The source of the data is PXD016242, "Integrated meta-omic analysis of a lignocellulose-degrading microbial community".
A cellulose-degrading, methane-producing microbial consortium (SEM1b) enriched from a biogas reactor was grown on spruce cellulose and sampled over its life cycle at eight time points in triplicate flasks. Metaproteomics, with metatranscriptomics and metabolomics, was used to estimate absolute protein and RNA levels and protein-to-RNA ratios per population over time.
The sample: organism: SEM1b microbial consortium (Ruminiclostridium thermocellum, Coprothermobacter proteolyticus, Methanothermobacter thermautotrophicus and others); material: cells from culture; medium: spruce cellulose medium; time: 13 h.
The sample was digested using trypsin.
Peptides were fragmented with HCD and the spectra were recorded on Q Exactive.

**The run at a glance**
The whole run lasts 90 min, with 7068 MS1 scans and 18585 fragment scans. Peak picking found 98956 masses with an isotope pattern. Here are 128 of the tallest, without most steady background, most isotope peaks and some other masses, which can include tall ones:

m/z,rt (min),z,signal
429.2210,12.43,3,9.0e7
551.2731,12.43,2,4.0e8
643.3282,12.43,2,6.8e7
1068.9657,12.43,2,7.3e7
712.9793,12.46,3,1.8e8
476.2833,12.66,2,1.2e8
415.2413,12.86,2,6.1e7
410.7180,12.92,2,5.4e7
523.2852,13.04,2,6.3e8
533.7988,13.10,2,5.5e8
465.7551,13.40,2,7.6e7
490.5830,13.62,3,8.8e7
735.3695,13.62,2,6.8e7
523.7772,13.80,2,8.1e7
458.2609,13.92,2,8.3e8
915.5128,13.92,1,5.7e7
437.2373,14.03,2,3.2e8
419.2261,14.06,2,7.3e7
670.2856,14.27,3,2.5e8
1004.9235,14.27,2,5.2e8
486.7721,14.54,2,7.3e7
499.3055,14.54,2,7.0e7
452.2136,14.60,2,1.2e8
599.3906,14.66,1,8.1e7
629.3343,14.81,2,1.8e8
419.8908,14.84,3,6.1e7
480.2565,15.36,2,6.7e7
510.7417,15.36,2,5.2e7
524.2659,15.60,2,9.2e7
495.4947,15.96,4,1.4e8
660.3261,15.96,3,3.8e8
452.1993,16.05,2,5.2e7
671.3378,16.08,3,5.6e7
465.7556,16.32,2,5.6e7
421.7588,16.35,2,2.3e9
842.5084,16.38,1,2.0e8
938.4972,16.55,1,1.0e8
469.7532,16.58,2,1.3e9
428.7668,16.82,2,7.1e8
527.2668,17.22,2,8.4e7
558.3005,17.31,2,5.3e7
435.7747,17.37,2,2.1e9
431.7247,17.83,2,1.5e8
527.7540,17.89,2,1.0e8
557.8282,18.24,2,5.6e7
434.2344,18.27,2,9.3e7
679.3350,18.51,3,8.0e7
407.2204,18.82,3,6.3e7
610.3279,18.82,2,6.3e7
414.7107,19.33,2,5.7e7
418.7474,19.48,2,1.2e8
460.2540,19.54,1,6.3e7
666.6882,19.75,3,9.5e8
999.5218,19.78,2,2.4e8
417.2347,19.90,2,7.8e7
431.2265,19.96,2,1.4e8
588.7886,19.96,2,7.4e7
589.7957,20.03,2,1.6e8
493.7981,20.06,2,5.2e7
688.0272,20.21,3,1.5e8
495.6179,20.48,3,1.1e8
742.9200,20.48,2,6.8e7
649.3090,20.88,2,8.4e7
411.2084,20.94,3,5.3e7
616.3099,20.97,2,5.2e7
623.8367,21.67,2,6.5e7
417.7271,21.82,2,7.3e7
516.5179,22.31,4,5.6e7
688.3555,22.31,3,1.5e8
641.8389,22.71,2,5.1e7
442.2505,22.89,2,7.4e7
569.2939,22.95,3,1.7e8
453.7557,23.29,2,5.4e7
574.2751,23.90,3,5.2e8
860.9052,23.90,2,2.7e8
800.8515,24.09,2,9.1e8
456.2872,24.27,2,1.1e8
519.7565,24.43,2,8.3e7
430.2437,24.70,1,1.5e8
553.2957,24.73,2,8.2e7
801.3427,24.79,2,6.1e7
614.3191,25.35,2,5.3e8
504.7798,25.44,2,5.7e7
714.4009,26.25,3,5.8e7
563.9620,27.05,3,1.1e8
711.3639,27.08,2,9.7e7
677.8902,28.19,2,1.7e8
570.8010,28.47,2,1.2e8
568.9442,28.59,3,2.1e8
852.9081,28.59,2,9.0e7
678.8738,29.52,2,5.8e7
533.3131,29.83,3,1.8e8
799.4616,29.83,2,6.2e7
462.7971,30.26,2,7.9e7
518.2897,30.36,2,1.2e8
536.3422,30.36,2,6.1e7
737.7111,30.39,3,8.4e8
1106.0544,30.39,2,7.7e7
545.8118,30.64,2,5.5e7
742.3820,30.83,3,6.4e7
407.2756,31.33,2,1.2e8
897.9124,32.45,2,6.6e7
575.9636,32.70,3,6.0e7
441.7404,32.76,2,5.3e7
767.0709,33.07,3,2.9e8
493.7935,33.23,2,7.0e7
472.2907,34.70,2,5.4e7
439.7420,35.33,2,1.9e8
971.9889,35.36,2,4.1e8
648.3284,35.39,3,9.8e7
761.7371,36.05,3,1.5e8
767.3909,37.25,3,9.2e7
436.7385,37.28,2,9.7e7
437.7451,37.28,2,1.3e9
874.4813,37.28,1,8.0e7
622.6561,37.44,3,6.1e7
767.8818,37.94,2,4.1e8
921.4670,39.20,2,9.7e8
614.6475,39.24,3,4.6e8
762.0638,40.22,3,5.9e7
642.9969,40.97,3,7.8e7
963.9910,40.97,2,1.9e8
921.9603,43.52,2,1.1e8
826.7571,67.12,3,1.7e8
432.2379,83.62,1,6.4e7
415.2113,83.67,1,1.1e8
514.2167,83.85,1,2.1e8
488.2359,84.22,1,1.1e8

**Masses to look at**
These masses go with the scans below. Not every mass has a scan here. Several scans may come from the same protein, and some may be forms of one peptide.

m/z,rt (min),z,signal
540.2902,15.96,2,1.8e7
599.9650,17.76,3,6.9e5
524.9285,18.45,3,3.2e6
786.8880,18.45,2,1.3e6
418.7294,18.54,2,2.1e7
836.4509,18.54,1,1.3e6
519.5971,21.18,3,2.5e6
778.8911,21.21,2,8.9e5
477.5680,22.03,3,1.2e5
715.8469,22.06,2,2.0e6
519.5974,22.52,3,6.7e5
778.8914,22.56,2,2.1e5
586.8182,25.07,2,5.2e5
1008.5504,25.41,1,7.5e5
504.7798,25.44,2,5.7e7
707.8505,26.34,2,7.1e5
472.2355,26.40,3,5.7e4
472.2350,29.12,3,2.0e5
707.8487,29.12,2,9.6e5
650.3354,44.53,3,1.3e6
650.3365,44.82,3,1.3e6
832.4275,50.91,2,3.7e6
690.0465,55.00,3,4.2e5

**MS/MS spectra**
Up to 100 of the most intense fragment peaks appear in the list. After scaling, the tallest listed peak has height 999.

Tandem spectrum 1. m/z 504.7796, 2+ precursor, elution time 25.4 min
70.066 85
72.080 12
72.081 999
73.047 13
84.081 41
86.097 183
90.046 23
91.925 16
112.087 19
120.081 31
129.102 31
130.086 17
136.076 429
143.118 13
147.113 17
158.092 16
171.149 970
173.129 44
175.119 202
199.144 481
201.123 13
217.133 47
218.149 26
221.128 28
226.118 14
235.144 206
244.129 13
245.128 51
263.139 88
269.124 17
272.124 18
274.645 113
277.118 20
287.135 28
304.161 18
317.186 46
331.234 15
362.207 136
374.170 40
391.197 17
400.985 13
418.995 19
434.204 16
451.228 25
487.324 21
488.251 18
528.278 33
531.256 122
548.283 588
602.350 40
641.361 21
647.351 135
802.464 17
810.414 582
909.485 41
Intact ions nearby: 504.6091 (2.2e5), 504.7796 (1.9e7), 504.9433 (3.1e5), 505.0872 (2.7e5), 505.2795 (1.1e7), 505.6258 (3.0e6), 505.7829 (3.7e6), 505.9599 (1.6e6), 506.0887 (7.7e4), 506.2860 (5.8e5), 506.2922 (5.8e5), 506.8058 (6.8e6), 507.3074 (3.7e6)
Peptide call: VVYVPFER (very high)
Protein: Pyruvate:ferredoxin oxidoreductase and related 2-oxoacid:ferredoxin oxidoreductases, gamma subunit (porG, B5Y9E1, Coprothermobacter proteolyticus)
Fragment matches:
| m/z | ion |
|---|---|
| 175.119 | y1 |
| 304.161 | y2 |
| 451.228 | y3 |
| 548.283 | y4 |
| 274.645 | y4²⁺ |
| 647.351 | y5 |
| 810.414 | y6 |
| 909.485 | y7 |
| 199.144 | b2 |
| 362.207 | b3 |
| 158.092 | y1-NH3 |
| 287.135 | y2-NH3 |
| 434.204 | y3-NH3 |
| 531.256 | y4-NH3 |
| 171.149 | a2 |
| 217.133 | internal PF-CO |
| 235.144 | internal VY-CO |
| 245.128 | internal PF |
| 263.139 | internal VY |
| 277.118 | internal FE |
| 374.170 | internal PFE |
| 70.066 | Imm-P |
| 72.081 | Imm-V |
| 112.087 | Imm-R-NH3 |
| 120.081 | Imm-F |
| 136.076 | Imm-Y |

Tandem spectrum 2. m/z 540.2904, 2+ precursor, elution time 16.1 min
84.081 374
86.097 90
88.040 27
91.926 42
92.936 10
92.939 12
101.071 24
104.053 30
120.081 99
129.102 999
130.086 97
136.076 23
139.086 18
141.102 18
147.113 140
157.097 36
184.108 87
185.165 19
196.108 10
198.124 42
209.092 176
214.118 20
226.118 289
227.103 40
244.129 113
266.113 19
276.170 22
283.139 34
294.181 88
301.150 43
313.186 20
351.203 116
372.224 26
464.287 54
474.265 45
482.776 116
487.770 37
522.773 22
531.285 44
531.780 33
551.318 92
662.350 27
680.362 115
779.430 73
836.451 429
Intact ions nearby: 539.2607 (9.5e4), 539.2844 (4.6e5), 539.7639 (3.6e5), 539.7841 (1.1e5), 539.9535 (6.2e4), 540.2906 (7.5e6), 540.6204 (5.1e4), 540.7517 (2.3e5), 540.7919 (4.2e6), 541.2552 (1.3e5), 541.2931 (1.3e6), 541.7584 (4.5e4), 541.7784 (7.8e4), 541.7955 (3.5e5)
Peptide call: DKGVESLGFK (very high)
Protein: Pyruvate:ferredoxin oxidoreductase and related 2-oxoacid:ferredoxin oxidoreductases, gamma subunit (porG, B5Y9E1, Coprothermobacter proteolyticus)
Fragment matches:
| m/z | ion |
|---|---|
| 147.113 | y1 |
| 294.181 | y2 |
| 351.203 | y3 |
| 464.287 | y4 |
| 551.318 | y5 |
| 680.362 | y6 |
| 779.430 | y7 |
| 836.451 | y8 |
| 482.776 | y9²⁺ |
| 244.129 | b2 |
| 301.150 | b3 |
| 129.102 | y1-H2O |
| 130.086 | y1-NH3 |
| 276.170 | y2-H2O |
| 662.350 | y6-H2O |
| 474.265 | y9-NH3²⁺ |
| 226.118 | b2-H2O |
| 227.103 | b2-NH3 |
| 283.139 | b3-H2O |
| 88.040 | a1 |
| 531.285 | p-H2O²⁺ |
| 531.780 | p-NH3²⁺ |
| 157.097 | internal GV |
| 84.081 | Imm-K-NH3 |
| 86.097 | Imm-L/I |
| 120.081 | Imm-F |

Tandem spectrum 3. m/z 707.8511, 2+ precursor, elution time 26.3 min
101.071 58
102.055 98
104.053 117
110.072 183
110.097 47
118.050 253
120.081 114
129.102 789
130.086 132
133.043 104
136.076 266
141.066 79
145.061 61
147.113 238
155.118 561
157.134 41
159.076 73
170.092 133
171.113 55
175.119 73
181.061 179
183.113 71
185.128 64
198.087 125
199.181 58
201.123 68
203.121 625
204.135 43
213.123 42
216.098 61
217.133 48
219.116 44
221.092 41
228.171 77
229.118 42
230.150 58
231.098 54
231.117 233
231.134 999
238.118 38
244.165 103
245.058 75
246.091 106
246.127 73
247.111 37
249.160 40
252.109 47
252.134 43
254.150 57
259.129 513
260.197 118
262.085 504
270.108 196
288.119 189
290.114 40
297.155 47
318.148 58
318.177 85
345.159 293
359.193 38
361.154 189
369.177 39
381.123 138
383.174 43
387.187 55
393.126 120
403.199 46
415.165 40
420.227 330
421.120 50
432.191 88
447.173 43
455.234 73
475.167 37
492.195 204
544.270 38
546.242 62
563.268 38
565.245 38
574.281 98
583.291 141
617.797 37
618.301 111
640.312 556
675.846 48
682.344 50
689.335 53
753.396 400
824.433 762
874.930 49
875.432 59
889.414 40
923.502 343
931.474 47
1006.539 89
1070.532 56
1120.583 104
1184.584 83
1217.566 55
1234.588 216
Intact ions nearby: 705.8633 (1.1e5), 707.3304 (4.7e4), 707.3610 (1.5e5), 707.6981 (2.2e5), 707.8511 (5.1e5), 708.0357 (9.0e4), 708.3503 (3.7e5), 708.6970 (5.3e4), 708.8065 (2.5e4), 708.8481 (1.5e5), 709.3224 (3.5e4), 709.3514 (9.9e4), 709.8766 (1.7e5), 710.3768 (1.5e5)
Peptide call: VMNM[Oxidation]VALGYC[Carbamidomethyl]LK (very high)
Protein: Pyruvate:ferredoxin oxidoreductase and related 2-oxoacid:ferredoxin oxidoreductases, gamma subunit (porG, B5Y9E1, Coprothermobacter proteolyticus)
Fragment matches:
| m/z | ion |
|---|---|
| 147.113 | y1 |
| 260.197 | y2 |
| 420.227 | y3 |
| 583.291 | y4 |
| 640.312 | y5 |
| 753.396 | y6 |
| 824.433 | y7 |
| 923.502 | y8 |
| 1070.532 | y9 |
| 1184.584 | y10 |
| 231.117 | b2 |
| 345.159 | b3 |
| 492.195 | b4 |
| 129.102 | y1-H2O |
| 130.086 | y1-NH3 |
| 403.199 | y3-NH3 |
| 1006.539 | y9-CH4SO |
| 1120.583 | y10-CH4SO |
| 475.167 | b4-NH3 |
| 931.474 | b9-CH4SO |
| 203.121 | a2 |
| 675.846 | p-CH4SO²⁺ |
| 318.148 | internal M[Oxidation]VA |
| 361.154 | internal NM[Oxidation]V |
| 381.123 | internal GYC[Carbamidomethyl] |
| 393.126 | internal MNM[Oxidation] |
| 432.191 | internal NM[Oxidation]VA |
| 104.053 | Imm-M |
| 133.043 | Imm-C(cam) |
| 136.076 | Imm-Y |

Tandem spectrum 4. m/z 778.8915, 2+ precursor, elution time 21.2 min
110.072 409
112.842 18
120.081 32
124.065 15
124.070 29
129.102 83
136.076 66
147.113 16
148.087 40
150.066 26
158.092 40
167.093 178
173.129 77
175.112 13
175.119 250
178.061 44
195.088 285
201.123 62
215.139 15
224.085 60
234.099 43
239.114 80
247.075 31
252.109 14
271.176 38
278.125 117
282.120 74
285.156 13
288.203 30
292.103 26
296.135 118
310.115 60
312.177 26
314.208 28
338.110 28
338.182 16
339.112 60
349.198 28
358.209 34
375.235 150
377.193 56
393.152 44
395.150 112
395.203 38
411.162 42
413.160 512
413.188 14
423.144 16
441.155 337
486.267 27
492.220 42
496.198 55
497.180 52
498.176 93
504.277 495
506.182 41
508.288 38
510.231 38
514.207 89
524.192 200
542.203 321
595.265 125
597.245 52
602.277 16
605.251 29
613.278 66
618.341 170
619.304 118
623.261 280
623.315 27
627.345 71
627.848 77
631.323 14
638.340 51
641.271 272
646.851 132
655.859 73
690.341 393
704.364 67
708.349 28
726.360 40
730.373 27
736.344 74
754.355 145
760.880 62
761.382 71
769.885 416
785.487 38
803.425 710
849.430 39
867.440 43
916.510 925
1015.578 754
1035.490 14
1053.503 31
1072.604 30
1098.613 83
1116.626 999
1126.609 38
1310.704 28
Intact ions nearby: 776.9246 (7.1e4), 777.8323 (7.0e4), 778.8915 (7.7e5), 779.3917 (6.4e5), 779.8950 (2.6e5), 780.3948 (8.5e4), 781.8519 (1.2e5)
Peptide call: MN[Deamidated]GHTVILADESLR (very high)
Protein: Pyruvate:ferredoxin oxidoreductase and related 2-oxoacid:ferredoxin oxidoreductases, gamma subunit (porG, B5Y9E1, Coprothermobacter proteolyticus)
Fragment matches:
| m/z | ion |
|---|---|
| 175.119 | y1 |
| 288.203 | y2 |
| 375.235 | y3 |
| 504.277 | y4 |
| 619.304 | y5 |
| 690.341 | y6 |
| 803.425 | y7 |
| 916.510 | y8 |
| 1015.578 | y9 |
| 508.288 | y9²⁺ |
| 1116.626 | y10 |
| 627.345 | y11²⁺ |
| 1310.704 | y12 |
| 655.859 | y12²⁺ |
| 247.075 | b2 |
| 441.155 | b4 |
| 542.203 | b5 |
| 641.271 | b6 |
| 754.355 | b7 |
| 867.440 | b8 |
| 1053.503 | b10 |
| 158.092 | y1-NH3 |
| 271.176 | y2-NH3 |
| 358.209 | y3-NH3 |
| 486.267 | y4-H2O |
| 602.277 | y5-NH3 |
| 1098.613 | y10-H2O |
| 618.341 | y11-H2O²⁺ |
| 646.851 | y12-H2O²⁺ |
| 704.364 | y13-H2O²⁺ |
| 423.144 | b4-H2O |
| 524.192 | b5-H2O |
| 623.261 | b6-H2O |
| 736.344 | b7-H2O |
| 849.430 | b8-H2O |
| 1035.490 | b10-H2O |
| 413.160 | a4 |
| 514.207 | a5 |
| 613.278 | a6 |
| 726.360 | a7 |
| 769.885 | p-H2O²⁺ |
| 167.093 | internal GH-CO |
| 173.129 | internal TV-CO |
| 195.088 | internal GH |
| 201.123 | internal TV |
| 239.114 | internal HT |
| 278.125 | internal GHT-H2O |
| 296.135 | internal GHT |
| 310.115 | internal N[Deamidated]GH |
| 314.208 | internal TVI |
| 338.182 | internal HTV |
| 395.203 | internal GHTV |
| 411.162 | internal N[Deamidated]GHT |
| 110.072 | Imm-H |
| 627.848 | y11²⁺ iso1 |

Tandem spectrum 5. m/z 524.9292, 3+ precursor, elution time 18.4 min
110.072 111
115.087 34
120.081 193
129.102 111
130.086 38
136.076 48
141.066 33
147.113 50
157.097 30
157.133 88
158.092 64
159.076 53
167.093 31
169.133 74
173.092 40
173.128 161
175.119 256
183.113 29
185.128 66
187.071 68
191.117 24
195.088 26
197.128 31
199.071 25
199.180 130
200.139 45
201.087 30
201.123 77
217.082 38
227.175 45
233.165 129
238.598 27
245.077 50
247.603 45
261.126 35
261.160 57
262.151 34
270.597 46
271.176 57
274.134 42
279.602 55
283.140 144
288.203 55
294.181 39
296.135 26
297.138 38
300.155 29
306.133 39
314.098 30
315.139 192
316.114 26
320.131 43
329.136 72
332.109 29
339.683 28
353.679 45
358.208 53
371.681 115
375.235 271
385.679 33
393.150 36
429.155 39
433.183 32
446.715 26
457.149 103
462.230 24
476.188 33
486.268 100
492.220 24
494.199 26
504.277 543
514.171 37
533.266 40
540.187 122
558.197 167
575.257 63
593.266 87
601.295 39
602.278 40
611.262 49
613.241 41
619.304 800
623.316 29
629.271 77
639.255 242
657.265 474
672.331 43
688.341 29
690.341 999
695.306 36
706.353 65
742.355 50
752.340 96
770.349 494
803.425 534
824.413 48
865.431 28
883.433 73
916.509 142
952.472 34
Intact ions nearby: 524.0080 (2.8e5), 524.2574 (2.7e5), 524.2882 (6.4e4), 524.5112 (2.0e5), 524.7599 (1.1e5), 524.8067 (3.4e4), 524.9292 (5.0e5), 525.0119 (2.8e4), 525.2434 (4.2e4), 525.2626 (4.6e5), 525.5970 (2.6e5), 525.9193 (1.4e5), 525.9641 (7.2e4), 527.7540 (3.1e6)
Against scan 4, this peptide measures about 16.00 Da heavier. The peaks in common include scan 4's y1, y2, y3, y4, y5, y6, y7 and y8. Shifted by that mass: that scan's b4 to 457.149, b5 to 558.197, b6 to 657.265, b7 to 770.349, b8 to 883.433.
Peptide call: M[Oxidation]N[Deamidated]GHTVILADESLR (high)
Protein: Pyruvate:ferredoxin oxidoreductase and related 2-oxoacid:ferredoxin oxidoreductases, gamma subunit (porG, B5Y9E1, Coprothermobacter proteolyticus)
Fragment matches:
| m/z | ion |
|---|---|
| 175.119 | y1 |
| 288.203 | y2 |
| 375.235 | y3 |
| 504.277 | y4 |
| 619.304 | y5 |
| 690.341 | y6 |
| 803.425 | y7 |
| 916.509 | y8 |
| 457.149 | b4 |
| 558.197 | b5 |
| 279.602 | b5²⁺ |
| 657.265 | b6 |
| 329.136 | b6²⁺ |
| 770.349 | b7 |
| 385.679 | b7²⁺ |
| 883.433 | b8 |
| 158.092 | y1-NH3 |
| 271.176 | y2-NH3 |
| 358.208 | y3-NH3 |
| 486.268 | y4-H2O |
| 601.295 | y5-H2O |
| 602.278 | y5-NH3 |
| 672.331 | y6-H2O |
| 199.071 | b2-CH4SO |
| 393.150 | b4-CH4SO |
| 494.199 | b5-CH4SO |
| 540.187 | b5-H2O |
| 270.597 | b5-H2O²⁺ |
| 593.266 | b6-CH4SO |
| 639.255 | b6-H2O |
| 320.131 | b6-H2O²⁺ |
| 706.353 | b7-CH4SO |
| 752.340 | b7-H2O |
| 865.431 | b8-H2O |
| 429.155 | a4 |
| 629.271 | a6 |
| 742.355 | a7 |
| 157.133 | internal LA-CO |
| 159.076 | internal AD-CO |
| 167.093 | internal GH-CO |
| 173.128 | internal TV-CO |
| 183.113 | internal TV-H2O |
| 185.128 | internal LA |
| 187.071 | internal AD |
| 195.088 | internal GH |
| 199.180 | internal IL-CO |
| 201.123 | internal TV |
| 217.082 | internal ES |
| 227.175 | internal IL |
| 245.077 | internal DE |
| 296.135 | internal GHT |
| 300.155 | internal LAD |
| 314.098 | internal DES-H2O |
| 316.114 | internal ADE |
| 332.109 | internal DES |
| 110.072 | Imm-H |

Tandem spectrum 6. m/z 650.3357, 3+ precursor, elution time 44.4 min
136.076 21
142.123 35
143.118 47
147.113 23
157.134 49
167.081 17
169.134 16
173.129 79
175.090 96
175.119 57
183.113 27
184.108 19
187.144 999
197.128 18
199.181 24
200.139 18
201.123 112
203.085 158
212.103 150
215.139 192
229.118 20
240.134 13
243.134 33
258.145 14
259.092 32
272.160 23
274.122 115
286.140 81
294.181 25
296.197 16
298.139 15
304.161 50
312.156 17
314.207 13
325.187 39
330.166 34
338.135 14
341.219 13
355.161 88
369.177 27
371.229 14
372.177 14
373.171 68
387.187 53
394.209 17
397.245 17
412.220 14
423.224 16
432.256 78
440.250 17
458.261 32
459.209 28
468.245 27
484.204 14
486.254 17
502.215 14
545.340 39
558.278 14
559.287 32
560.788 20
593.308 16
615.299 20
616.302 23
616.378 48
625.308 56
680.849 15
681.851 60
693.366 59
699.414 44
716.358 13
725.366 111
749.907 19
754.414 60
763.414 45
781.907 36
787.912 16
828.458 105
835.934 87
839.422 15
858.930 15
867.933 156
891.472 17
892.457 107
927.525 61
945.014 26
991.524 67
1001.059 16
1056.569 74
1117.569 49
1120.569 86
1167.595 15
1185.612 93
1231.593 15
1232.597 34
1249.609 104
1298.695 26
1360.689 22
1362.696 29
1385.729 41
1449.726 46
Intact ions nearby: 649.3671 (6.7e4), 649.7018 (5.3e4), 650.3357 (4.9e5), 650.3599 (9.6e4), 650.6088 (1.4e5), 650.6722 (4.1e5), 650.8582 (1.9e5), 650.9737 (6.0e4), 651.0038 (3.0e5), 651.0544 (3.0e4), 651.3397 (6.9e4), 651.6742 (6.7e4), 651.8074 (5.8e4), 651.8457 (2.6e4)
Peptide call: TLGDISLEEVEM[Oxidation]ALKER (very high)
Protein: Pyruvate:ferredoxin oxidoreductase and related 2-oxoacid:ferredoxin oxidoreductases, gamma subunit (porG, B5Y9E1, Coprothermobacter proteolyticus)
Fragment matches:
| m/z | ion |
|---|---|
| 175.119 | y1 |
| 304.161 | y2 |
| 432.256 | y3 |
| 545.340 | y4 |
| 616.378 | y5 |
| 763.414 | y6 |
| 892.457 | y7 |
| 991.524 | y8 |
| 1120.569 | y9 |
| 560.788 | y9²⁺ |
| 1249.609 | y10 |
| 625.308 | y10²⁺ |
| 1362.696 | y11 |
| 681.851 | y11²⁺ |
| 1449.726 | y12 |
| 725.366 | y12²⁺ |
| 781.907 | y13²⁺ |
| 839.422 | y14²⁺ |
| 867.933 | y15²⁺ |
| 215.139 | b2 |
| 272.160 | b3 |
| 387.187 | b4 |
| 699.414 | y6-CH4SO |
| 828.458 | y7-CH4SO |
| 927.525 | y8-CH4SO |
| 1056.569 | y9-CH4SO |
| 1185.612 | y10-CH4SO |
| 1231.593 | y10-H2O |
| 593.308 | y10-CH4SO²⁺ |
| 616.302 | y10-H2O²⁺ |
| 1298.695 | y11-CH4SO |
| 1385.729 | y12-CH4SO |
| 693.366 | y12-CH4SO²⁺ |
| 716.358 | y12-H2O²⁺ |
| 749.907 | y13-CH4SO²⁺ |
| 835.934 | y15-CH4SO²⁺ |
| 858.930 | y15-H2O²⁺ |
| 197.128 | b2-H2O |
| 369.177 | b4-H2O |
| 187.144 | a2 |
| 173.129 | internal IS-CO |
| 183.113 | internal IS-H2O |
| 201.123 | internal IS |
| 229.118 | internal DI |
| 240.134 | internal KE-H2O |
| 243.134 | internal LE |
| 258.145 | internal KE |
| 259.092 | internal EE |
| 286.140 | internal LGD |
| 296.197 | internal ISL-H2O |
| 312.156 | internal SLE-H2O |
| 314.207 | internal ISL |
| 330.166 | internal SLE |
| 371.229 | internal LKE |
| 372.177 | internal LEE |
| 373.171 | internal GDIS |
| 459.209 | internal SLEE |

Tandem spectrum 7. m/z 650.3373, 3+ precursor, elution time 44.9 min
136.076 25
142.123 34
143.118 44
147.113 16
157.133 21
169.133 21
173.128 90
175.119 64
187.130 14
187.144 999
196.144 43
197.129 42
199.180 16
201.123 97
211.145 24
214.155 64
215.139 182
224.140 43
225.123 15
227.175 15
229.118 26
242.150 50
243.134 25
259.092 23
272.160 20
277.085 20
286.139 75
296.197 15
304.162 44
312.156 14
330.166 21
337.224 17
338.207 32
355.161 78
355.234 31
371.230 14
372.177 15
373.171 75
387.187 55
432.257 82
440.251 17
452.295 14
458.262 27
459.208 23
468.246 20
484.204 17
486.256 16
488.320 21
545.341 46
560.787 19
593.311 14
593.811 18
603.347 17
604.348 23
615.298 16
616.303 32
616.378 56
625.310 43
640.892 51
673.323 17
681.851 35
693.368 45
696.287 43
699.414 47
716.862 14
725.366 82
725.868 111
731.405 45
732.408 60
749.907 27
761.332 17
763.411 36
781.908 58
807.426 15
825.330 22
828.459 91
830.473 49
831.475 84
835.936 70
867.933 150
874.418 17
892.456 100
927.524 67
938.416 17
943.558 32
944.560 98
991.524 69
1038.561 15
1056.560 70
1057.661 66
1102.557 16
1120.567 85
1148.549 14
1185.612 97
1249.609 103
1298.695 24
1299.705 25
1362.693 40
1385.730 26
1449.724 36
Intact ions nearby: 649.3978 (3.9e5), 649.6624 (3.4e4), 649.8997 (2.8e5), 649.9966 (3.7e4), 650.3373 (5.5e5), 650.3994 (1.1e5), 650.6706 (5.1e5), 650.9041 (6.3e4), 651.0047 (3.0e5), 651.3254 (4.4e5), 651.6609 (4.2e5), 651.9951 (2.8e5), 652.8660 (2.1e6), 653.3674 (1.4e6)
Same precursor as scan 6 and at about the same time. The peaks in common include scan 6's y10, y10²⁺, y11, y11²⁺, y12, y12²⁺, y13²⁺ and y15²⁺.
Peptide call: TLGDISLEEVEM[Oxidation]ALKER (very high)
Protein: Pyruvate:ferredoxin oxidoreductase and related 2-oxoacid:ferredoxin oxidoreductases, gamma subunit (porG, B5Y9E1, Coprothermobacter proteolyticus)
Fragment matches:
| m/z | ion |
|---|---|
| 175.119 | y1 |
| 304.162 | y2 |
| 432.257 | y3 |
| 545.341 | y4 |
| 616.378 | y5 |
| 763.411 | y6 |
| 892.456 | y7 |
| 991.524 | y8 |
| 1120.567 | y9 |
| 560.787 | y9²⁺ |
| 1249.609 | y10 |
| 625.310 | y10²⁺ |
| 1362.693 | y11 |
| 681.851 | y11²⁺ |
| 1449.724 | y12 |
| 725.366 | y12²⁺ |
| 781.908 | y13²⁺ |
| 867.933 | y15²⁺ |
| 215.139 | b2 |
| 272.160 | b3 |
| 387.187 | b4 |
| 699.414 | y6-CH4SO |
| 828.459 | y7-CH4SO |
| 927.524 | y8-CH4SO |
| 1102.557 | y9-H2O |
| 1185.612 | y10-CH4SO |
| 593.311 | y10-CH4SO²⁺ |
| 616.303 | y10-H2O²⁺ |
| 1298.695 | y11-CH4SO |
| 1385.730 | y12-CH4SO |
| 693.368 | y12-CH4SO²⁺ |
| 749.907 | y13-CH4SO²⁺ |
| 835.936 | y15-CH4SO²⁺ |
| 197.129 | b2-H2O |
| 187.144 | a2 |
| 173.128 | internal IS-CO |
| 201.123 | internal IS |
| 225.123 | internal LE-H2O |
| 229.118 | internal DI |
| 243.134 | internal LE |
| 259.092 | internal EE |
| 277.085 | internal EM[Oxidation] |
| 286.139 | internal LGD |
| 312.156 | internal SLE-H2O |
| 330.166 | internal SLE |
| 371.230 | internal LKE |
| 372.177 | internal LEE |
| 373.171 | internal GDIS |
| 459.208 | internal SLEE |
| 593.811 | y10-CH4SO²⁺ iso1 |
| 725.868 | y12²⁺ iso1 |
| 1299.705 | y11-CH4SO iso1 |
Probably mixed in: QLILVQDILSR (2+, m/z 649.40): b2 242.150, b3 355.234, y4 488.320, y5 603.347, y6 731.405, y7 830.473, y8 943.558

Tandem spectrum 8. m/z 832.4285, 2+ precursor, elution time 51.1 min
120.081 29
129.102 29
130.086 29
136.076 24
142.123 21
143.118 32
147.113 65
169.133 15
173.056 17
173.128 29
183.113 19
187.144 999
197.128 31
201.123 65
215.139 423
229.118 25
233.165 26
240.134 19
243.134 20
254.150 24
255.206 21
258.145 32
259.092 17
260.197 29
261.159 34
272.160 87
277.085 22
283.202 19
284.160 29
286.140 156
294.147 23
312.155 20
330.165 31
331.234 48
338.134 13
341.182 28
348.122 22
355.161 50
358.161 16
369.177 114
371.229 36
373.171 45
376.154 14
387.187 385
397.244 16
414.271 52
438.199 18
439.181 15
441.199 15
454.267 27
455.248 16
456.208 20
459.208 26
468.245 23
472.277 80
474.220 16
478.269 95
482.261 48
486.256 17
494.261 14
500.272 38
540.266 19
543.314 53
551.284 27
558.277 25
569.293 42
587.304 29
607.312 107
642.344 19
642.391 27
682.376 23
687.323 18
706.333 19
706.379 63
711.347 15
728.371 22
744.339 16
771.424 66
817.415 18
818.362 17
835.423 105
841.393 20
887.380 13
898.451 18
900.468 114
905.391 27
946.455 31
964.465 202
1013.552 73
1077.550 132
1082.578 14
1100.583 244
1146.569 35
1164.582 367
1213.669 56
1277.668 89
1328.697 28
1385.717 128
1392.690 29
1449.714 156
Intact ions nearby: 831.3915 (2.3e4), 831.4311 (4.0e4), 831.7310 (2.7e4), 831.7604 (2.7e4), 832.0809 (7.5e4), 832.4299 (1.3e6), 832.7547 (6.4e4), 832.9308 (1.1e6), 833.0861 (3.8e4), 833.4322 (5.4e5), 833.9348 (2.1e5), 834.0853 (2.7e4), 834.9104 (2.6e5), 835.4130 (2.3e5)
Against scan 6, the neutral mass is about 285.14 Da lighter. Recurring here: scan 6's b2, b3 and b4. Moved by the same mass: scan 6's y3 to 147.113 (y1 here), y4 to 260.197 (y2 here), y5 to 331.234 (y3 here), y6 to 478.269 (y4 here), y7 to 607.312 (y5 here).
Peptide call: TLGDISLEEVEM[Oxidation]ALK (very high)
Protein: Pyruvate:ferredoxin oxidoreductase and related 2-oxoacid:ferredoxin oxidoreductases, gamma subunit (porG, B5Y9E1, Coprothermobacter proteolyticus)
Fragment matches:
| m/z | ion |
|---|---|
| 147.113 | y1 |
| 260.197 | y2 |
| 331.234 | y3 |
| 478.269 | y4 |
| 607.312 | y5 |
| 706.379 | y6 |
| 835.423 | y7 |
| 964.465 | y8 |
| 1077.550 | y9 |
| 1164.582 | y10 |
| 1277.668 | y11 |
| 1392.690 | y12 |
| 1449.714 | y13 |
| 215.139 | b2 |
| 272.160 | b3 |
| 387.187 | b4 |
| 500.272 | b5 |
| 587.304 | b6 |
| 129.102 | y1-H2O |
| 130.086 | y1-NH3 |
| 414.271 | y4-CH4SO |
| 543.314 | y5-CH4SO |
| 771.424 | y7-CH4SO |
| 817.415 | y7-H2O |
| 900.468 | y8-CH4SO |
| 946.455 | y8-H2O |
| 474.220 | y8-NH3²⁺ |
| 1013.552 | y9-CH4SO |
| 1100.583 | y10-CH4SO |
| 1146.569 | y10-H2O |
| 1213.669 | y11-CH4SO |
| 1328.697 | y12-CH4SO |
| 1385.717 | y13-CH4SO |
| 197.128 | b2-H2O |
| 254.150 | b3-H2O |
| 369.177 | b4-H2O |
| 482.261 | b5-H2O |
| 569.293 | b6-H2O |
| 682.376 | b7-H2O |
| 187.144 | a2 |
| 472.277 | a5 |
| 173.056 | internal GD |
| 173.128 | internal IS-CO |
| 183.113 | internal IS-H2O |
| 201.123 | internal IS |
| 229.118 | internal DI |
| 243.134 | internal LE |
| 259.092 | internal EE |
| 277.085 | internal EM[Oxidation] |
| 286.140 | internal LGD |
| 312.155 | internal SLE-H2O |
| 330.165 | internal SLE |
| 348.122 | internal EM[Oxidation]A |
| 358.161 | internal EEV |
| 373.171 | internal GDIS |
| 376.154 | internal VEM[Oxidation] |
| 459.208 | internal SLEE |

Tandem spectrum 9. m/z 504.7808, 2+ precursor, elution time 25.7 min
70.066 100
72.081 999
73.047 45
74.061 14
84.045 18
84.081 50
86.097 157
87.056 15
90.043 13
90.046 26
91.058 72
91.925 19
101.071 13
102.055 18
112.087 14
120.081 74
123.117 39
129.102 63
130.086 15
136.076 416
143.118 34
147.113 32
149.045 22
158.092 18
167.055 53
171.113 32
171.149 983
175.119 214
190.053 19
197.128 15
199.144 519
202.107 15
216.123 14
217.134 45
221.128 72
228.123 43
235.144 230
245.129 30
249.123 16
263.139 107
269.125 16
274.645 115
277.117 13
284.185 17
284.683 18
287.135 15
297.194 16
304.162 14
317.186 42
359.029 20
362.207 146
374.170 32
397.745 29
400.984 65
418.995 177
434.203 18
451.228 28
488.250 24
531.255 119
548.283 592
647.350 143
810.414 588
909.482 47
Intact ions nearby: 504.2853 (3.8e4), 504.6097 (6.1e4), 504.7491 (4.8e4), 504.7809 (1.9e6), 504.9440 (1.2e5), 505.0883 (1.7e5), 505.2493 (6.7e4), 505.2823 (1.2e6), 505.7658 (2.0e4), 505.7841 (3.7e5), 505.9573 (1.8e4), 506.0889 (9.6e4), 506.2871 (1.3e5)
Same precursor as scan 1 and at about the same time. The peaks in common include that scan's y1, y2, y3, y4, y4²⁺, y5, y6 and y7.
Peptide call: VVYVPFER (very high)
Protein: Pyruvate:ferredoxin oxidoreductase and related 2-oxoacid:ferredoxin oxidoreductases, gamma subunit (porG, B5Y9E1, Coprothermobacter proteolyticus)
Fragment matches:
| m/z | ion |
|---|---|
| 175.119 | y1 |
| 304.162 | y2 |
| 451.228 | y3 |
| 548.283 | y4 |
| 274.645 | y4²⁺ |
| 647.350 | y5 |
| 810.414 | y6 |
| 909.482 | y7 |
| 199.144 | b2 |
| 362.207 | b3 |
| 158.092 | y1-NH3 |
| 287.135 | y2-NH3 |
| 434.203 | y3-NH3 |
| 531.255 | y4-NH3 |
| 171.149 | a2 |
| 197.128 | internal VP |
| 217.134 | internal PF-CO |
| 235.144 | internal VY-CO |
| 245.129 | internal PF |
| 249.123 | internal FE-CO |
| 263.139 | internal VY |
| 277.117 | internal FE |
| 374.170 | internal PFE |
| 70.066 | Imm-P |
| 72.081 | Imm-V |
| 84.045 | Imm-E-H2O |
| 102.055 | Imm-E |
| 112.087 | Imm-R-NH3 |
| 120.081 | Imm-F |
| 136.076 | Imm-Y |

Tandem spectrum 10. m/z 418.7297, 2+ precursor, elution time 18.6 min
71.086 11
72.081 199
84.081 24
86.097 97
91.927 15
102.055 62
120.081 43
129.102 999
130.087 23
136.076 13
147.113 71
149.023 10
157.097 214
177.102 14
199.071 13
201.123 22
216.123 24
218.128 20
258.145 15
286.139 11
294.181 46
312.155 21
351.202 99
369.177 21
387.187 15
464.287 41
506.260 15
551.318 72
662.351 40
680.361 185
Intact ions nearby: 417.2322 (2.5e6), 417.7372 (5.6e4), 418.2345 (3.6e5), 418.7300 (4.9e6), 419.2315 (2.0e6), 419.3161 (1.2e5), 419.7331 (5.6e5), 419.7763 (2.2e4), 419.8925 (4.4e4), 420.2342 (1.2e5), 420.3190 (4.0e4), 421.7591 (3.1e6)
Compared with scan 2, the neutral mass is about 243.12 Da lighter. The peaks in common include scan 2's y1, y2, y3, y4, y5 and y6.
Peptide call: GVESLGFK (very high)
Protein: Pyruvate:ferredoxin oxidoreductase and related 2-oxoacid:ferredoxin oxidoreductases, gamma subunit (porG, B5Y9E1, Coprothermobacter proteolyticus)
Fragment matches:
| m/z | ion |
|---|---|
| 147.113 | y1 |
| 294.181 | y2 |
| 351.202 | y3 |
| 464.287 | y4 |
| 551.318 | y5 |
| 680.361 | y6 |
| 157.097 | b2 |
| 286.139 | b3 |
| 130.087 | y1-NH3 |
| 662.351 | y6-H2O |
| 129.102 | a2 |
| 258.145 | a3 |
| 201.123 | internal SL |
| 387.187 | internal ESLG |
| 72.081 | Imm-V |
| 84.081 | Imm-K-NH3 |
| 86.097 | Imm-L/I |
| 102.055 | Imm-E |
| 120.081 | Imm-F |

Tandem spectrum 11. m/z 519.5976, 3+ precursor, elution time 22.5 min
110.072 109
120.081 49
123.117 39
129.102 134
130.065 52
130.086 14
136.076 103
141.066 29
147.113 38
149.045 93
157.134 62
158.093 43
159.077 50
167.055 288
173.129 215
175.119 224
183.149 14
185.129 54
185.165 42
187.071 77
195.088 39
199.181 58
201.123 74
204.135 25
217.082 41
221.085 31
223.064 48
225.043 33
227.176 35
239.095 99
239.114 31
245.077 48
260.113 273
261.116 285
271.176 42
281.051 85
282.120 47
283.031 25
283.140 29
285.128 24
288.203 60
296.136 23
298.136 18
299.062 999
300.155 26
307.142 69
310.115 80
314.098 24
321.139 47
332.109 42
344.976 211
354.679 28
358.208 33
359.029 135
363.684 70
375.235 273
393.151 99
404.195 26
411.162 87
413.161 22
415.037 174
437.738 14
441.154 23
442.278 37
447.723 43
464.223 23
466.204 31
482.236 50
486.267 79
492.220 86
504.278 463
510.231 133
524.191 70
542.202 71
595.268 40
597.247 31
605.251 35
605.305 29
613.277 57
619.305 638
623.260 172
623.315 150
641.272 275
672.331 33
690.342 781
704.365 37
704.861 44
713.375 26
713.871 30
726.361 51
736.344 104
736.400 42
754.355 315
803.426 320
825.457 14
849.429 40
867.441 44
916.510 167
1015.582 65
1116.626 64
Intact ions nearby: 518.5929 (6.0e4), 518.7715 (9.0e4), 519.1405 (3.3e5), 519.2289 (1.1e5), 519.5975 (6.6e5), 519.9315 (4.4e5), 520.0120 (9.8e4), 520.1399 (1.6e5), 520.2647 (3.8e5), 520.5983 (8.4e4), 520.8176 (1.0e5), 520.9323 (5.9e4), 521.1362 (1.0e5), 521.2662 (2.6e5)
Same neutral mass as scan 4, in a different charge state. Recurring here: that scan's y3, y4, y5, y6, y7, y8, y9 and y10.
Peptide call: MN[Deamidated]GHTVILADESLR (high)
Protein: Pyruvate:ferredoxin oxidoreductase and related 2-oxoacid:ferredoxin oxidoreductases, gamma subunit (porG, B5Y9E1, Coprothermobacter proteolyticus)
Fragment matches:
| m/z | ion |
|---|---|
| 175.119 | y1 |
| 288.203 | y2 |
| 375.235 | y3 |
| 504.278 | y4 |
| 619.305 | y5 |
| 690.342 | y6 |
| 803.426 | y7 |
| 916.510 | y8 |
| 1015.582 | y9 |
| 1116.626 | y10 |
| 713.375 | y13²⁺ |
| 441.154 | b4 |
| 542.202 | b5 |
| 641.272 | b6 |
| 321.139 | b6²⁺ |
| 754.355 | b7 |
| 867.441 | b8 |
| 158.093 | y1-NH3 |
| 271.176 | y2-NH3 |
| 358.208 | y3-NH3 |
| 486.267 | y4-H2O |
| 672.331 | y6-H2O |
| 704.365 | y13-H2O²⁺ |
| 704.861 | y13-NH3²⁺ |
| 524.191 | b5-H2O |
| 623.260 | b6-H2O |
| 736.344 | b7-H2O |
| 849.429 | b8-H2O |
| 413.161 | a4 |
| 613.277 | a6 |
| 726.361 | a7 |
| 157.134 | internal LA-CO |
| 159.077 | internal AD-CO |
| 173.129 | internal TV-CO |
| 185.129 | internal LA |
| 187.071 | internal AD |
| 195.088 | internal GH |
| 199.181 | internal IL-CO |
| 201.123 | internal TV |
| 217.082 | internal ES |
| 227.176 | internal IL |
| 239.114 | internal HT |
| 245.077 | internal DE |
| 296.136 | internal GHT |
| 300.155 | internal LAD |
| 310.115 | internal N[Deamidated]GH |
| 314.098 | internal DES-H2O |
| 332.109 | internal DES |
| 411.162 | internal N[Deamidated]GHT |
| 110.072 | Imm-H |
| 713.871 | y13²⁺ iso1 |

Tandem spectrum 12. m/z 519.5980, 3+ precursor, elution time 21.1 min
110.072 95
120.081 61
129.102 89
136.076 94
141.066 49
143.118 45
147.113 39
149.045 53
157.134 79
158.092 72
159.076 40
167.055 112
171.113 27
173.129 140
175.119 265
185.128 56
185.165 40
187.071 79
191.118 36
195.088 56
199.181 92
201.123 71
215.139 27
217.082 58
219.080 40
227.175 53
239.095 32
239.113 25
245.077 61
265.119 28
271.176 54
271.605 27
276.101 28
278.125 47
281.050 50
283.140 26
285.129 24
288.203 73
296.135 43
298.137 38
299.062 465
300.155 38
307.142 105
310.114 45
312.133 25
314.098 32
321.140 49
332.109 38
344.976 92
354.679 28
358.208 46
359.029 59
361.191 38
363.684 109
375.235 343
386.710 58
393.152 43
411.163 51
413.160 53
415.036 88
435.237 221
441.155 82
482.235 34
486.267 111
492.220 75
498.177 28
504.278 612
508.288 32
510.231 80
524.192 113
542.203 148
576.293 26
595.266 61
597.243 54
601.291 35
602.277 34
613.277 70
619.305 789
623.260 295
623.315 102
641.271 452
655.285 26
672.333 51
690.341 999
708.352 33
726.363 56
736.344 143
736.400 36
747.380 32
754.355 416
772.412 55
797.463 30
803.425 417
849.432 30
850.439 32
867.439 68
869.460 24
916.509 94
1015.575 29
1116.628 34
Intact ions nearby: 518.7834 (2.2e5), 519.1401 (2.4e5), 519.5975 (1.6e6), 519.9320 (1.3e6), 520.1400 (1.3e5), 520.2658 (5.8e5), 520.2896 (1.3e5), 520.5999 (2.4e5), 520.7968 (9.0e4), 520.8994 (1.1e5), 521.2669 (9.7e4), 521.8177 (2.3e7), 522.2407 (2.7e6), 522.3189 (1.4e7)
Same precursor as scan 11. Recurring here: that scan's y3, y4, y5, y6, y7, y8, y9 and y10.
Peptide call: MN[Deamidated]GHTVILADESLR (high)
Protein: Pyruvate:ferredoxin oxidoreductase and related 2-oxoacid:ferredoxin oxidoreductases, gamma subunit (porG, B5Y9E1, Coprothermobacter proteolyticus)
Fragment matches:
| m/z | ion |
|---|---|
| 175.119 | y1 |
| 288.203 | y2 |
| 375.235 | y3 |
| 504.278 | y4 |
| 619.305 | y5 |
| 690.341 | y6 |
| 803.425 | y7 |
| 916.509 | y8 |
| 1015.575 | y9 |
| 508.288 | y9²⁺ |
| 1116.628 | y10 |
| 441.155 | b4 |
| 542.203 | b5 |
| 271.605 | b5²⁺ |
| 641.271 | b6 |
| 321.140 | b6²⁺ |
| 754.355 | b7 |
| 867.439 | b8 |
| 158.092 | y1-NH3 |
| 271.176 | y2-NH3 |
| 358.208 | y3-NH3 |
| 486.267 | y4-H2O |
| 601.291 | y5-H2O |
| 602.277 | y5-NH3 |
| 672.333 | y6-H2O |
| 524.192 | b5-H2O |
| 623.260 | b6-H2O |
| 312.133 | b6-H2O²⁺ |
| 736.344 | b7-H2O |
| 849.432 | b8-H2O |
| 219.080 | a2 |
| 276.101 | a3 |
| 413.160 | a4 |
| 613.277 | a6 |
| 726.363 | a7 |
| 157.134 | internal LA-CO |
| 159.076 | internal AD-CO |
| 173.129 | internal TV-CO |
| 185.128 | internal LA |
| 187.071 | internal AD |
| 195.088 | internal GH |
| 199.181 | internal IL-CO |
| 201.123 | internal TV |
| 217.082 | internal ES |
| 227.175 | internal IL |
| 239.113 | internal HT |
| 245.077 | internal DE |
| 278.125 | internal GHT-H2O |
| 296.135 | internal GHT |
| 300.155 | internal LAD |
| 310.114 | internal N[Deamidated]GH |
| 314.098 | internal DES-H2O |
| 332.109 | internal DES |
| 411.163 | internal N[Deamidated]GHT |
| 110.072 | Imm-H |
| 850.439 | b8-H2O iso1 |

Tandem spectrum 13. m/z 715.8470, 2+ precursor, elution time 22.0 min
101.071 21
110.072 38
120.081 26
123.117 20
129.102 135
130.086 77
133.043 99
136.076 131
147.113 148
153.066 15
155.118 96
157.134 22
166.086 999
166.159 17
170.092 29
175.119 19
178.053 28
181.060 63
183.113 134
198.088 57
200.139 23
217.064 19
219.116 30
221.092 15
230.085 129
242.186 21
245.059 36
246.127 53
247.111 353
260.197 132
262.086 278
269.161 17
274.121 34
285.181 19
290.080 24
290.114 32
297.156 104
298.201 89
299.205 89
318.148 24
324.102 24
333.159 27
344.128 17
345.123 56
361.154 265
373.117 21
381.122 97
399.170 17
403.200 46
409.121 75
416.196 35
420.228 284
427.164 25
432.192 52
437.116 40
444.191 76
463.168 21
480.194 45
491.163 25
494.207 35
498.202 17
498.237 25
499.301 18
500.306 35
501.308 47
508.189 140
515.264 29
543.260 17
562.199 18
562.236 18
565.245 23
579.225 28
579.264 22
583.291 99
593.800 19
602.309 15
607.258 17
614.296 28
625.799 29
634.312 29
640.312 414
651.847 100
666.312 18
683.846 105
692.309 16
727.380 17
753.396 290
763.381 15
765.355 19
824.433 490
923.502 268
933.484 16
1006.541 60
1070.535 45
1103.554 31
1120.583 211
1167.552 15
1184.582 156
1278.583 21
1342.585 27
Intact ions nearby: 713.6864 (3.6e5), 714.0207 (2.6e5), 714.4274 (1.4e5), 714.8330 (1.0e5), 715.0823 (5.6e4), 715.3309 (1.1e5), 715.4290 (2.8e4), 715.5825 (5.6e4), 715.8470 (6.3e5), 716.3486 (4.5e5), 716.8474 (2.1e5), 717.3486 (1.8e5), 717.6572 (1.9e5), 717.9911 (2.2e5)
Compared with scan 3, the neutral mass is about 15.99 Da heavier. Shared peaks include scan 3's y3, y4, y5, y6, y7, y8, y9 and y10. Moved by the same mass: that scan's b2 to 247.111, b3 to 361.154, b4 to 508.189.
Peptide call: VM[Oxidation]NM[Oxidation]VALGYC[Carbamidomethyl]LK (very high)
Protein: Pyruvate:ferredoxin oxidoreductase and related 2-oxoacid:ferredoxin oxidoreductases, gamma subunit (porG, B5Y9E1, Coprothermobacter proteolyticus)
Fragment matches:
| m/z | ion |
|---|---|
| 147.113 | y1 |
| 260.197 | y2 |
| 420.228 | y3 |
| 583.291 | y4 |
| 640.312 | y5 |
| 753.396 | y6 |
| 824.433 | y7 |
| 923.502 | y8 |
| 1070.535 | y9 |
| 1184.582 | y10 |
| 666.312 | y11²⁺ |
| 247.111 | b2 |
| 361.154 | b3 |
| 508.189 | b4 |
| 607.258 | b5 |
| 129.102 | y1-H2O |
| 130.086 | y1-NH3 |
| 242.186 | y2-H2O |
| 403.200 | y3-NH3 |
| 1006.541 | y9-CH4SO |
| 1120.583 | y10-CH4SO |
| 1167.552 | y10-NH3 |
| 634.312 | y11-CH4SO²⁺ |
| 183.113 | b2-CH4SO |
| 297.156 | b3-CH4SO |
| 344.128 | b3-NH3 |
| 444.191 | b4-CH4SO |
| 491.163 | b4-NH3 |
| 543.260 | b5-CH4SO |
| 614.296 | b6-CH4SO |
| 727.380 | b7-CH4SO |
| 219.116 | a2 |
| 333.159 | a3 |
| 480.194 | a4 |
| 579.264 | a5 |
| 683.846 | p-CH4SO²⁺ |
| 221.092 | internal GY |
| 246.127 | internal C[Carbamidomethyl]L-CO |
| 262.086 | internal M[Oxidation]N |
| 274.121 | internal C[Carbamidomethyl]L |
| 318.148 | internal M[Oxidation]VA |
| 324.102 | internal YC[Carbamidomethyl] |
| 381.122 | internal GYC[Carbamidomethyl] |
| 409.121 | internal M[Oxidation]NM[Oxidation] |
| 432.192 | internal NM[Oxidation]VA |
| 494.207 | internal LGYC[Carbamidomethyl] |
| 133.043 | Imm-C(cam) |
| 136.076 | Imm-Y |

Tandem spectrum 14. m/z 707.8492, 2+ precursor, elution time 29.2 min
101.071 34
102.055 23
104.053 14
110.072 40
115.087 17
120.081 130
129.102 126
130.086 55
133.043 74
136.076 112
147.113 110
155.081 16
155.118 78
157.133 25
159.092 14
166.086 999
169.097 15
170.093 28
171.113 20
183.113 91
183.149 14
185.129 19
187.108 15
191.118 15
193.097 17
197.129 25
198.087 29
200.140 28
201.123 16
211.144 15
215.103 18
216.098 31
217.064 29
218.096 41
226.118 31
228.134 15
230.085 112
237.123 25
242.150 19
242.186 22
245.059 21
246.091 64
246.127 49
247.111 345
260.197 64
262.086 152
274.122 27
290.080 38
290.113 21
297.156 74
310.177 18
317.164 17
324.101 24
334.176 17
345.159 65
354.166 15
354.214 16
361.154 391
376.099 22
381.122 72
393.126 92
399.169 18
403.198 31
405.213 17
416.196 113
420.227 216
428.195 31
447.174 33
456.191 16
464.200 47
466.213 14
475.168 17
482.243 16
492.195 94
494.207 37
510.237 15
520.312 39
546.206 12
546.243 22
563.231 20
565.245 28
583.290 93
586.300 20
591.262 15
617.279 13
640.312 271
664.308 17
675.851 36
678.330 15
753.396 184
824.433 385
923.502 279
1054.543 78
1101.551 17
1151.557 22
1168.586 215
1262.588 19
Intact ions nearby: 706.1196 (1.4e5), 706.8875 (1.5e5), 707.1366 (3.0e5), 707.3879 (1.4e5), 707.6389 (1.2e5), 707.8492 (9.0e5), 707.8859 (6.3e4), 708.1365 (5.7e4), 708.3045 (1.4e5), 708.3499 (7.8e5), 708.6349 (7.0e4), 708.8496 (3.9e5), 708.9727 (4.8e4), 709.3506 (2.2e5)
Same precursor as scan 3, but 3 min later. A modification may sit on another residue here, which would move the fragments between the two sites. Shared peaks include scan 3's y1, y2, y3, y4, y5, y6, y7 and y8.
Peptide call: VM[Oxidation]NMVALGYC[Carbamidomethyl]LK (very high)
Protein: Pyruvate:ferredoxin oxidoreductase and related 2-oxoacid:ferredoxin oxidoreductases, gamma subunit (porG, B5Y9E1, Coprothermobacter proteolyticus)
Fragment matches:
| m/z | ion |
|---|---|
| 147.113 | y1 |
| 260.197 | y2 |
| 420.227 | y3 |
| 583.290 | y4 |
| 640.312 | y5 |
| 753.396 | y6 |
| 824.433 | y7 |
| 923.502 | y8 |
| 1054.543 | y9 |
| 1168.586 | y10 |
| 247.111 | b2 |
| 361.154 | b3 |
| 492.195 | b4 |
| 591.262 | b5 |
| 129.102 | y1-H2O |
| 130.086 | y1-NH3 |
| 242.186 | y2-H2O |
| 403.198 | y3-NH3 |
| 1151.557 | y10-NH3 |
| 183.113 | b2-CH4SO |
| 297.156 | b3-CH4SO |
| 428.195 | b4-CH4SO |
| 475.168 | b4-NH3 |
| 464.200 | a4 |
| 675.851 | p-CH4SO²⁺ |
| 157.133 | internal AL-CO |
| 171.113 | internal VA |
| 185.129 | internal AL |
| 218.096 | internal NM-CO |
| 242.150 | internal ALG |
| 246.091 | internal NM |
| 246.127 | internal C[Carbamidomethyl]L-CO |
| 262.086 | internal M[Oxidation]N |
| 274.122 | internal C[Carbamidomethyl]L |
| 324.101 | internal YC[Carbamidomethyl] |
| 334.176 | internal LGY |
| 345.159 | internal NMV |
| 381.122 | internal GYC[Carbamidomethyl] |
| 393.126 | internal M[Oxidation]NM |
| 405.213 | internal ALGY |
| 416.196 | internal NMVA |
| 494.207 | internal LGYC[Carbamidomethyl] |
| 104.053 | Imm-M |
| 133.043 | Imm-C(cam) |
| 136.076 | Imm-Y |

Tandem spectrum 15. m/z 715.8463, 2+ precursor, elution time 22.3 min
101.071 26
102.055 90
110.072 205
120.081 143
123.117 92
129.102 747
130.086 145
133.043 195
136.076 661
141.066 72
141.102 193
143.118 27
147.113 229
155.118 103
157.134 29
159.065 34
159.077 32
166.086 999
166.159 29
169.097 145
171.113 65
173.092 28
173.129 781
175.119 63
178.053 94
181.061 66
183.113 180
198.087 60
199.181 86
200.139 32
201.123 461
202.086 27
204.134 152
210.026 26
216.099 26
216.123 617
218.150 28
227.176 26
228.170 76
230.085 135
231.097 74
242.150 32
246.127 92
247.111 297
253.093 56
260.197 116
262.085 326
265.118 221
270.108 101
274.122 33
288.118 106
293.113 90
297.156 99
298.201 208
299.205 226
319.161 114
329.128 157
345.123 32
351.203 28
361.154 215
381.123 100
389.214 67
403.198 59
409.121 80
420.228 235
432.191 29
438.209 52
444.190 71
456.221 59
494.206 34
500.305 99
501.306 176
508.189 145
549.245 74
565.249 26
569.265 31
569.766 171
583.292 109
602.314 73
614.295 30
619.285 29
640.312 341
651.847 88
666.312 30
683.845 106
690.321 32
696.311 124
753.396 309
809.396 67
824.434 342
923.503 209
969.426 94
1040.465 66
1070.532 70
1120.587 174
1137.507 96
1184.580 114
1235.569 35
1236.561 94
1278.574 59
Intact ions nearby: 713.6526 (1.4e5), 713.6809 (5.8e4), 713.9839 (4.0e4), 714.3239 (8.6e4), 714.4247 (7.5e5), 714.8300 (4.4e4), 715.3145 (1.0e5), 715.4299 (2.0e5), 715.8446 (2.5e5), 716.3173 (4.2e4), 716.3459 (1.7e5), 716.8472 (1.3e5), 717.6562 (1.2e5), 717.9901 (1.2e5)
Same precursor as scan 13 and at about the same time. The peaks in common include that scan's y4, y5, y6, y7, y8, y9, y10 and y11²⁺.
Peptide call: VM[Oxidation]NM[Oxidation]VALGYC[Carbamidomethyl]LK (very high)
Protein: Pyruvate:ferredoxin oxidoreductase and related 2-oxoacid:ferredoxin oxidoreductases, gamma subunit (porG, B5Y9E1, Coprothermobacter proteolyticus)
Fragment matches:
| m/z | ion |
|---|---|
| 147.113 | y1 |
| 260.197 | y2 |
| 420.228 | y3 |
| 583.292 | y4 |
| 640.312 | y5 |
| 753.396 | y6 |
| 824.434 | y7 |
| 923.503 | y8 |
| 1070.532 | y9 |
| 1184.580 | y10 |
| 666.312 | y11²⁺ |
| 247.111 | b2 |
| 361.154 | b3 |
| 508.189 | b4 |
| 129.102 | y1-H2O |
| 130.086 | y1-NH3 |
| 403.198 | y3-NH3 |
| 1120.587 | y10-CH4SO |
| 183.113 | b2-CH4SO |
| 297.156 | b3-CH4SO |
| 444.190 | b4-CH4SO |
| 614.295 | b6-CH4SO |
| 683.845 | p-CH4SO²⁺ |
| 242.150 | internal ALG |
| 381.123 | internal GYC[Carbamidomethyl] |
| 409.121 | internal M[Oxidation]NM[Oxidation] |
| 432.191 | internal NM[Oxidation]VA |
| 494.206 | internal LGYC[Carbamidomethyl] |
| 133.043 | Imm-C(cam) |
| 136.076 | Imm-Y |

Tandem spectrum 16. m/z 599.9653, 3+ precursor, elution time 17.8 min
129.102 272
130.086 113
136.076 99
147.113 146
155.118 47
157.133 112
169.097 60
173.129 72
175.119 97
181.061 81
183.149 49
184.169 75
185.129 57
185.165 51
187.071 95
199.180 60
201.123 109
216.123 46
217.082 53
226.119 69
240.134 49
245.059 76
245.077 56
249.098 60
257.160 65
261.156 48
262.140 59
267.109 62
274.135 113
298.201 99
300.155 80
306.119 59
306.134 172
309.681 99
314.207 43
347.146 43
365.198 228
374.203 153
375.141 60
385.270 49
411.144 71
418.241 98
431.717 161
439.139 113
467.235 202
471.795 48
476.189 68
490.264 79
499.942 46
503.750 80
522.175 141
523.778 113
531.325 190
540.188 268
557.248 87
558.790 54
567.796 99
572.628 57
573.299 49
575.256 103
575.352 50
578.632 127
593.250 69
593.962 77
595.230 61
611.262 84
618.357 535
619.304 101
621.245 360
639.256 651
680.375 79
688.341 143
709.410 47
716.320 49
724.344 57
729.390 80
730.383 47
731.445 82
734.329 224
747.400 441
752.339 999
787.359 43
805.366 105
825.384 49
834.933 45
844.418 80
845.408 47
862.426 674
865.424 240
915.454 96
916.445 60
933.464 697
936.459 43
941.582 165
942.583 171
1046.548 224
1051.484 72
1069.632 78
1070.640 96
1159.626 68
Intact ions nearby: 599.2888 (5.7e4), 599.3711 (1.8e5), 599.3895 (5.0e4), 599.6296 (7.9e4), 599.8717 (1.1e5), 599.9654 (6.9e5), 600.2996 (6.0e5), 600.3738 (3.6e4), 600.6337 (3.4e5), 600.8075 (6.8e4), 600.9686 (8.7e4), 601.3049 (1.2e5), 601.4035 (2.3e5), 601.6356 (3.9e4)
Peptide call: M[Oxidation]N[Ammonia-loss]GHTVILADESLRDK (moderate)
Protein: Pyruvate:ferredoxin oxidoreductase and related 2-oxoacid:ferredoxin oxidoreductases, gamma subunit (porG, B5Y9E1, Coprothermobacter proteolyticus), if the peptide is right
Fragment matches:
| m/z | ion |
|---|---|
| 147.113 | y1 |
| 262.140 | y2 |
| 418.241 | y3 |
| 531.325 | y4 |
| 618.357 | y5 |
| 309.681 | y5²⁺ |
| 747.400 | y6 |
| 374.203 | y6²⁺ |
| 862.426 | y7 |
| 431.717 | y7²⁺ |
| 933.464 | y8 |
| 467.235 | y8²⁺ |
| 1046.548 | y9 |
| 523.778 | y9²⁺ |
| 1159.626 | y10 |
| 680.375 | y12²⁺ |
| 245.059 | b2 |
| 439.139 | b4 |
| 540.188 | b5 |
| 639.256 | b6 |
| 752.339 | b7 |
| 865.424 | b8 |
| 936.459 | b9 |
| 1051.484 | b10 |
| 129.102 | y1-H2O |
| 130.086 | y1-NH3 |
| 257.160 | y4-H2O²⁺ |
| 729.390 | y6-H2O |
| 365.198 | y6-H2O²⁺ |
| 844.418 | y7-H2O |
| 845.408 | y7-NH3 |
| 915.454 | y8-H2O |
| 916.445 | y8-NH3 |
| 181.061 | b2-CH4SO |
| 375.141 | b4-CH4SO |
| 476.189 | b5-CH4SO |
| 522.175 | b5-H2O |
| 575.256 | b6-CH4SO |
| 621.245 | b6-H2O |
| 688.341 | b7-CH4SO |
| 734.329 | b7-H2O |
| 411.144 | a4 |
| 611.262 | a6 |
| 724.344 | a7 |
| 578.632 | p-CH4SO³⁺ |
| 593.962 | p-H2O³⁺ |
| 157.133 | internal LA-CO |
| 173.129 | internal TV-CO |
| 185.129 | internal LA |
| 187.071 | internal AD |
| 201.123 | internal TV |
| 217.082 | internal ES |
| 245.077 | internal DE |
| 300.155 | internal LAD |
| 314.207 | internal TVI |

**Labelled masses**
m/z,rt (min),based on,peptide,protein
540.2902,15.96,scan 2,DKGVESLGFK,porG
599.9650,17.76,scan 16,M[Oxidation]N[Ammonia-loss]GHTVILADESLRDK (uncertain),"porG, if the peptide is right"
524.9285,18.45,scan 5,M[Oxidation]N[Deamidated]GHTVILADESLR,porG
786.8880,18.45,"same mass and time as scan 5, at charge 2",M[Oxidation]N[Deamidated]GHTVILADESLR,porG
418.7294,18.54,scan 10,GVESLGFK,porG
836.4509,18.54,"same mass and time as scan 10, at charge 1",GVESLGFK,porG
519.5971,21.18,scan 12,MN[Deamidated]GHTVILADESLR,porG
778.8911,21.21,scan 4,MN[Deamidated]GHTVILADESLR,porG
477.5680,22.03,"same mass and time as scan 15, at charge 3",VM[Oxidation]NM[Oxidation]VALGYC[Carbamidomethyl]LK,porG
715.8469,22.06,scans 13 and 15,VM[Oxidation]NM[Oxidation]VALGYC[Carbamidomethyl]LK,porG
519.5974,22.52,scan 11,MN[Deamidated]GHTVILADESLR,porG
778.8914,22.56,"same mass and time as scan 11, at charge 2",MN[Deamidated]GHTVILADESLR,porG
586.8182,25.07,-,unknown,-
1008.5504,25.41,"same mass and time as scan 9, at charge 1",VVYVPFER,porG
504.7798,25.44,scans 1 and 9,VVYVPFER,porG
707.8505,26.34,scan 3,VMNM[Oxidation]VALGYC[Carbamidomethyl]LK,porG
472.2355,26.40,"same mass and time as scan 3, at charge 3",VMNM[Oxidation]VALGYC[Carbamidomethyl]LK,porG
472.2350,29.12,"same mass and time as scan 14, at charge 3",VM[Oxidation]NMVALGYC[Carbamidomethyl]LK,porG
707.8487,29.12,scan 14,VM[Oxidation]NMVALGYC[Carbamidomethyl]LK,porG
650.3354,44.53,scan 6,TLGDISLEEVEM[Oxidation]ALKER,porG
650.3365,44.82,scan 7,TLGDISLEEVEM[Oxidation]ALKER,porG
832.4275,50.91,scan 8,TLGDISLEEVEM[Oxidation]ALK,porG
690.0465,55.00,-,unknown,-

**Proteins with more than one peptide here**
- Scans 1, 2, 3, 4, 5, 6, 7, 8, 9, 10, 11, 12, 13, 14 and 15: 7 peptides of Pyruvate:ferredoxin oxidoreductase and related 2-oxoacid:ferredoxin oxidoreductases, gamma subunit (porG, B5Y9E1, Coprothermobacter proteolyticus). These scans cover residues 85-116 and 127-155 of its 177 residues. Scan 16 may belong here too.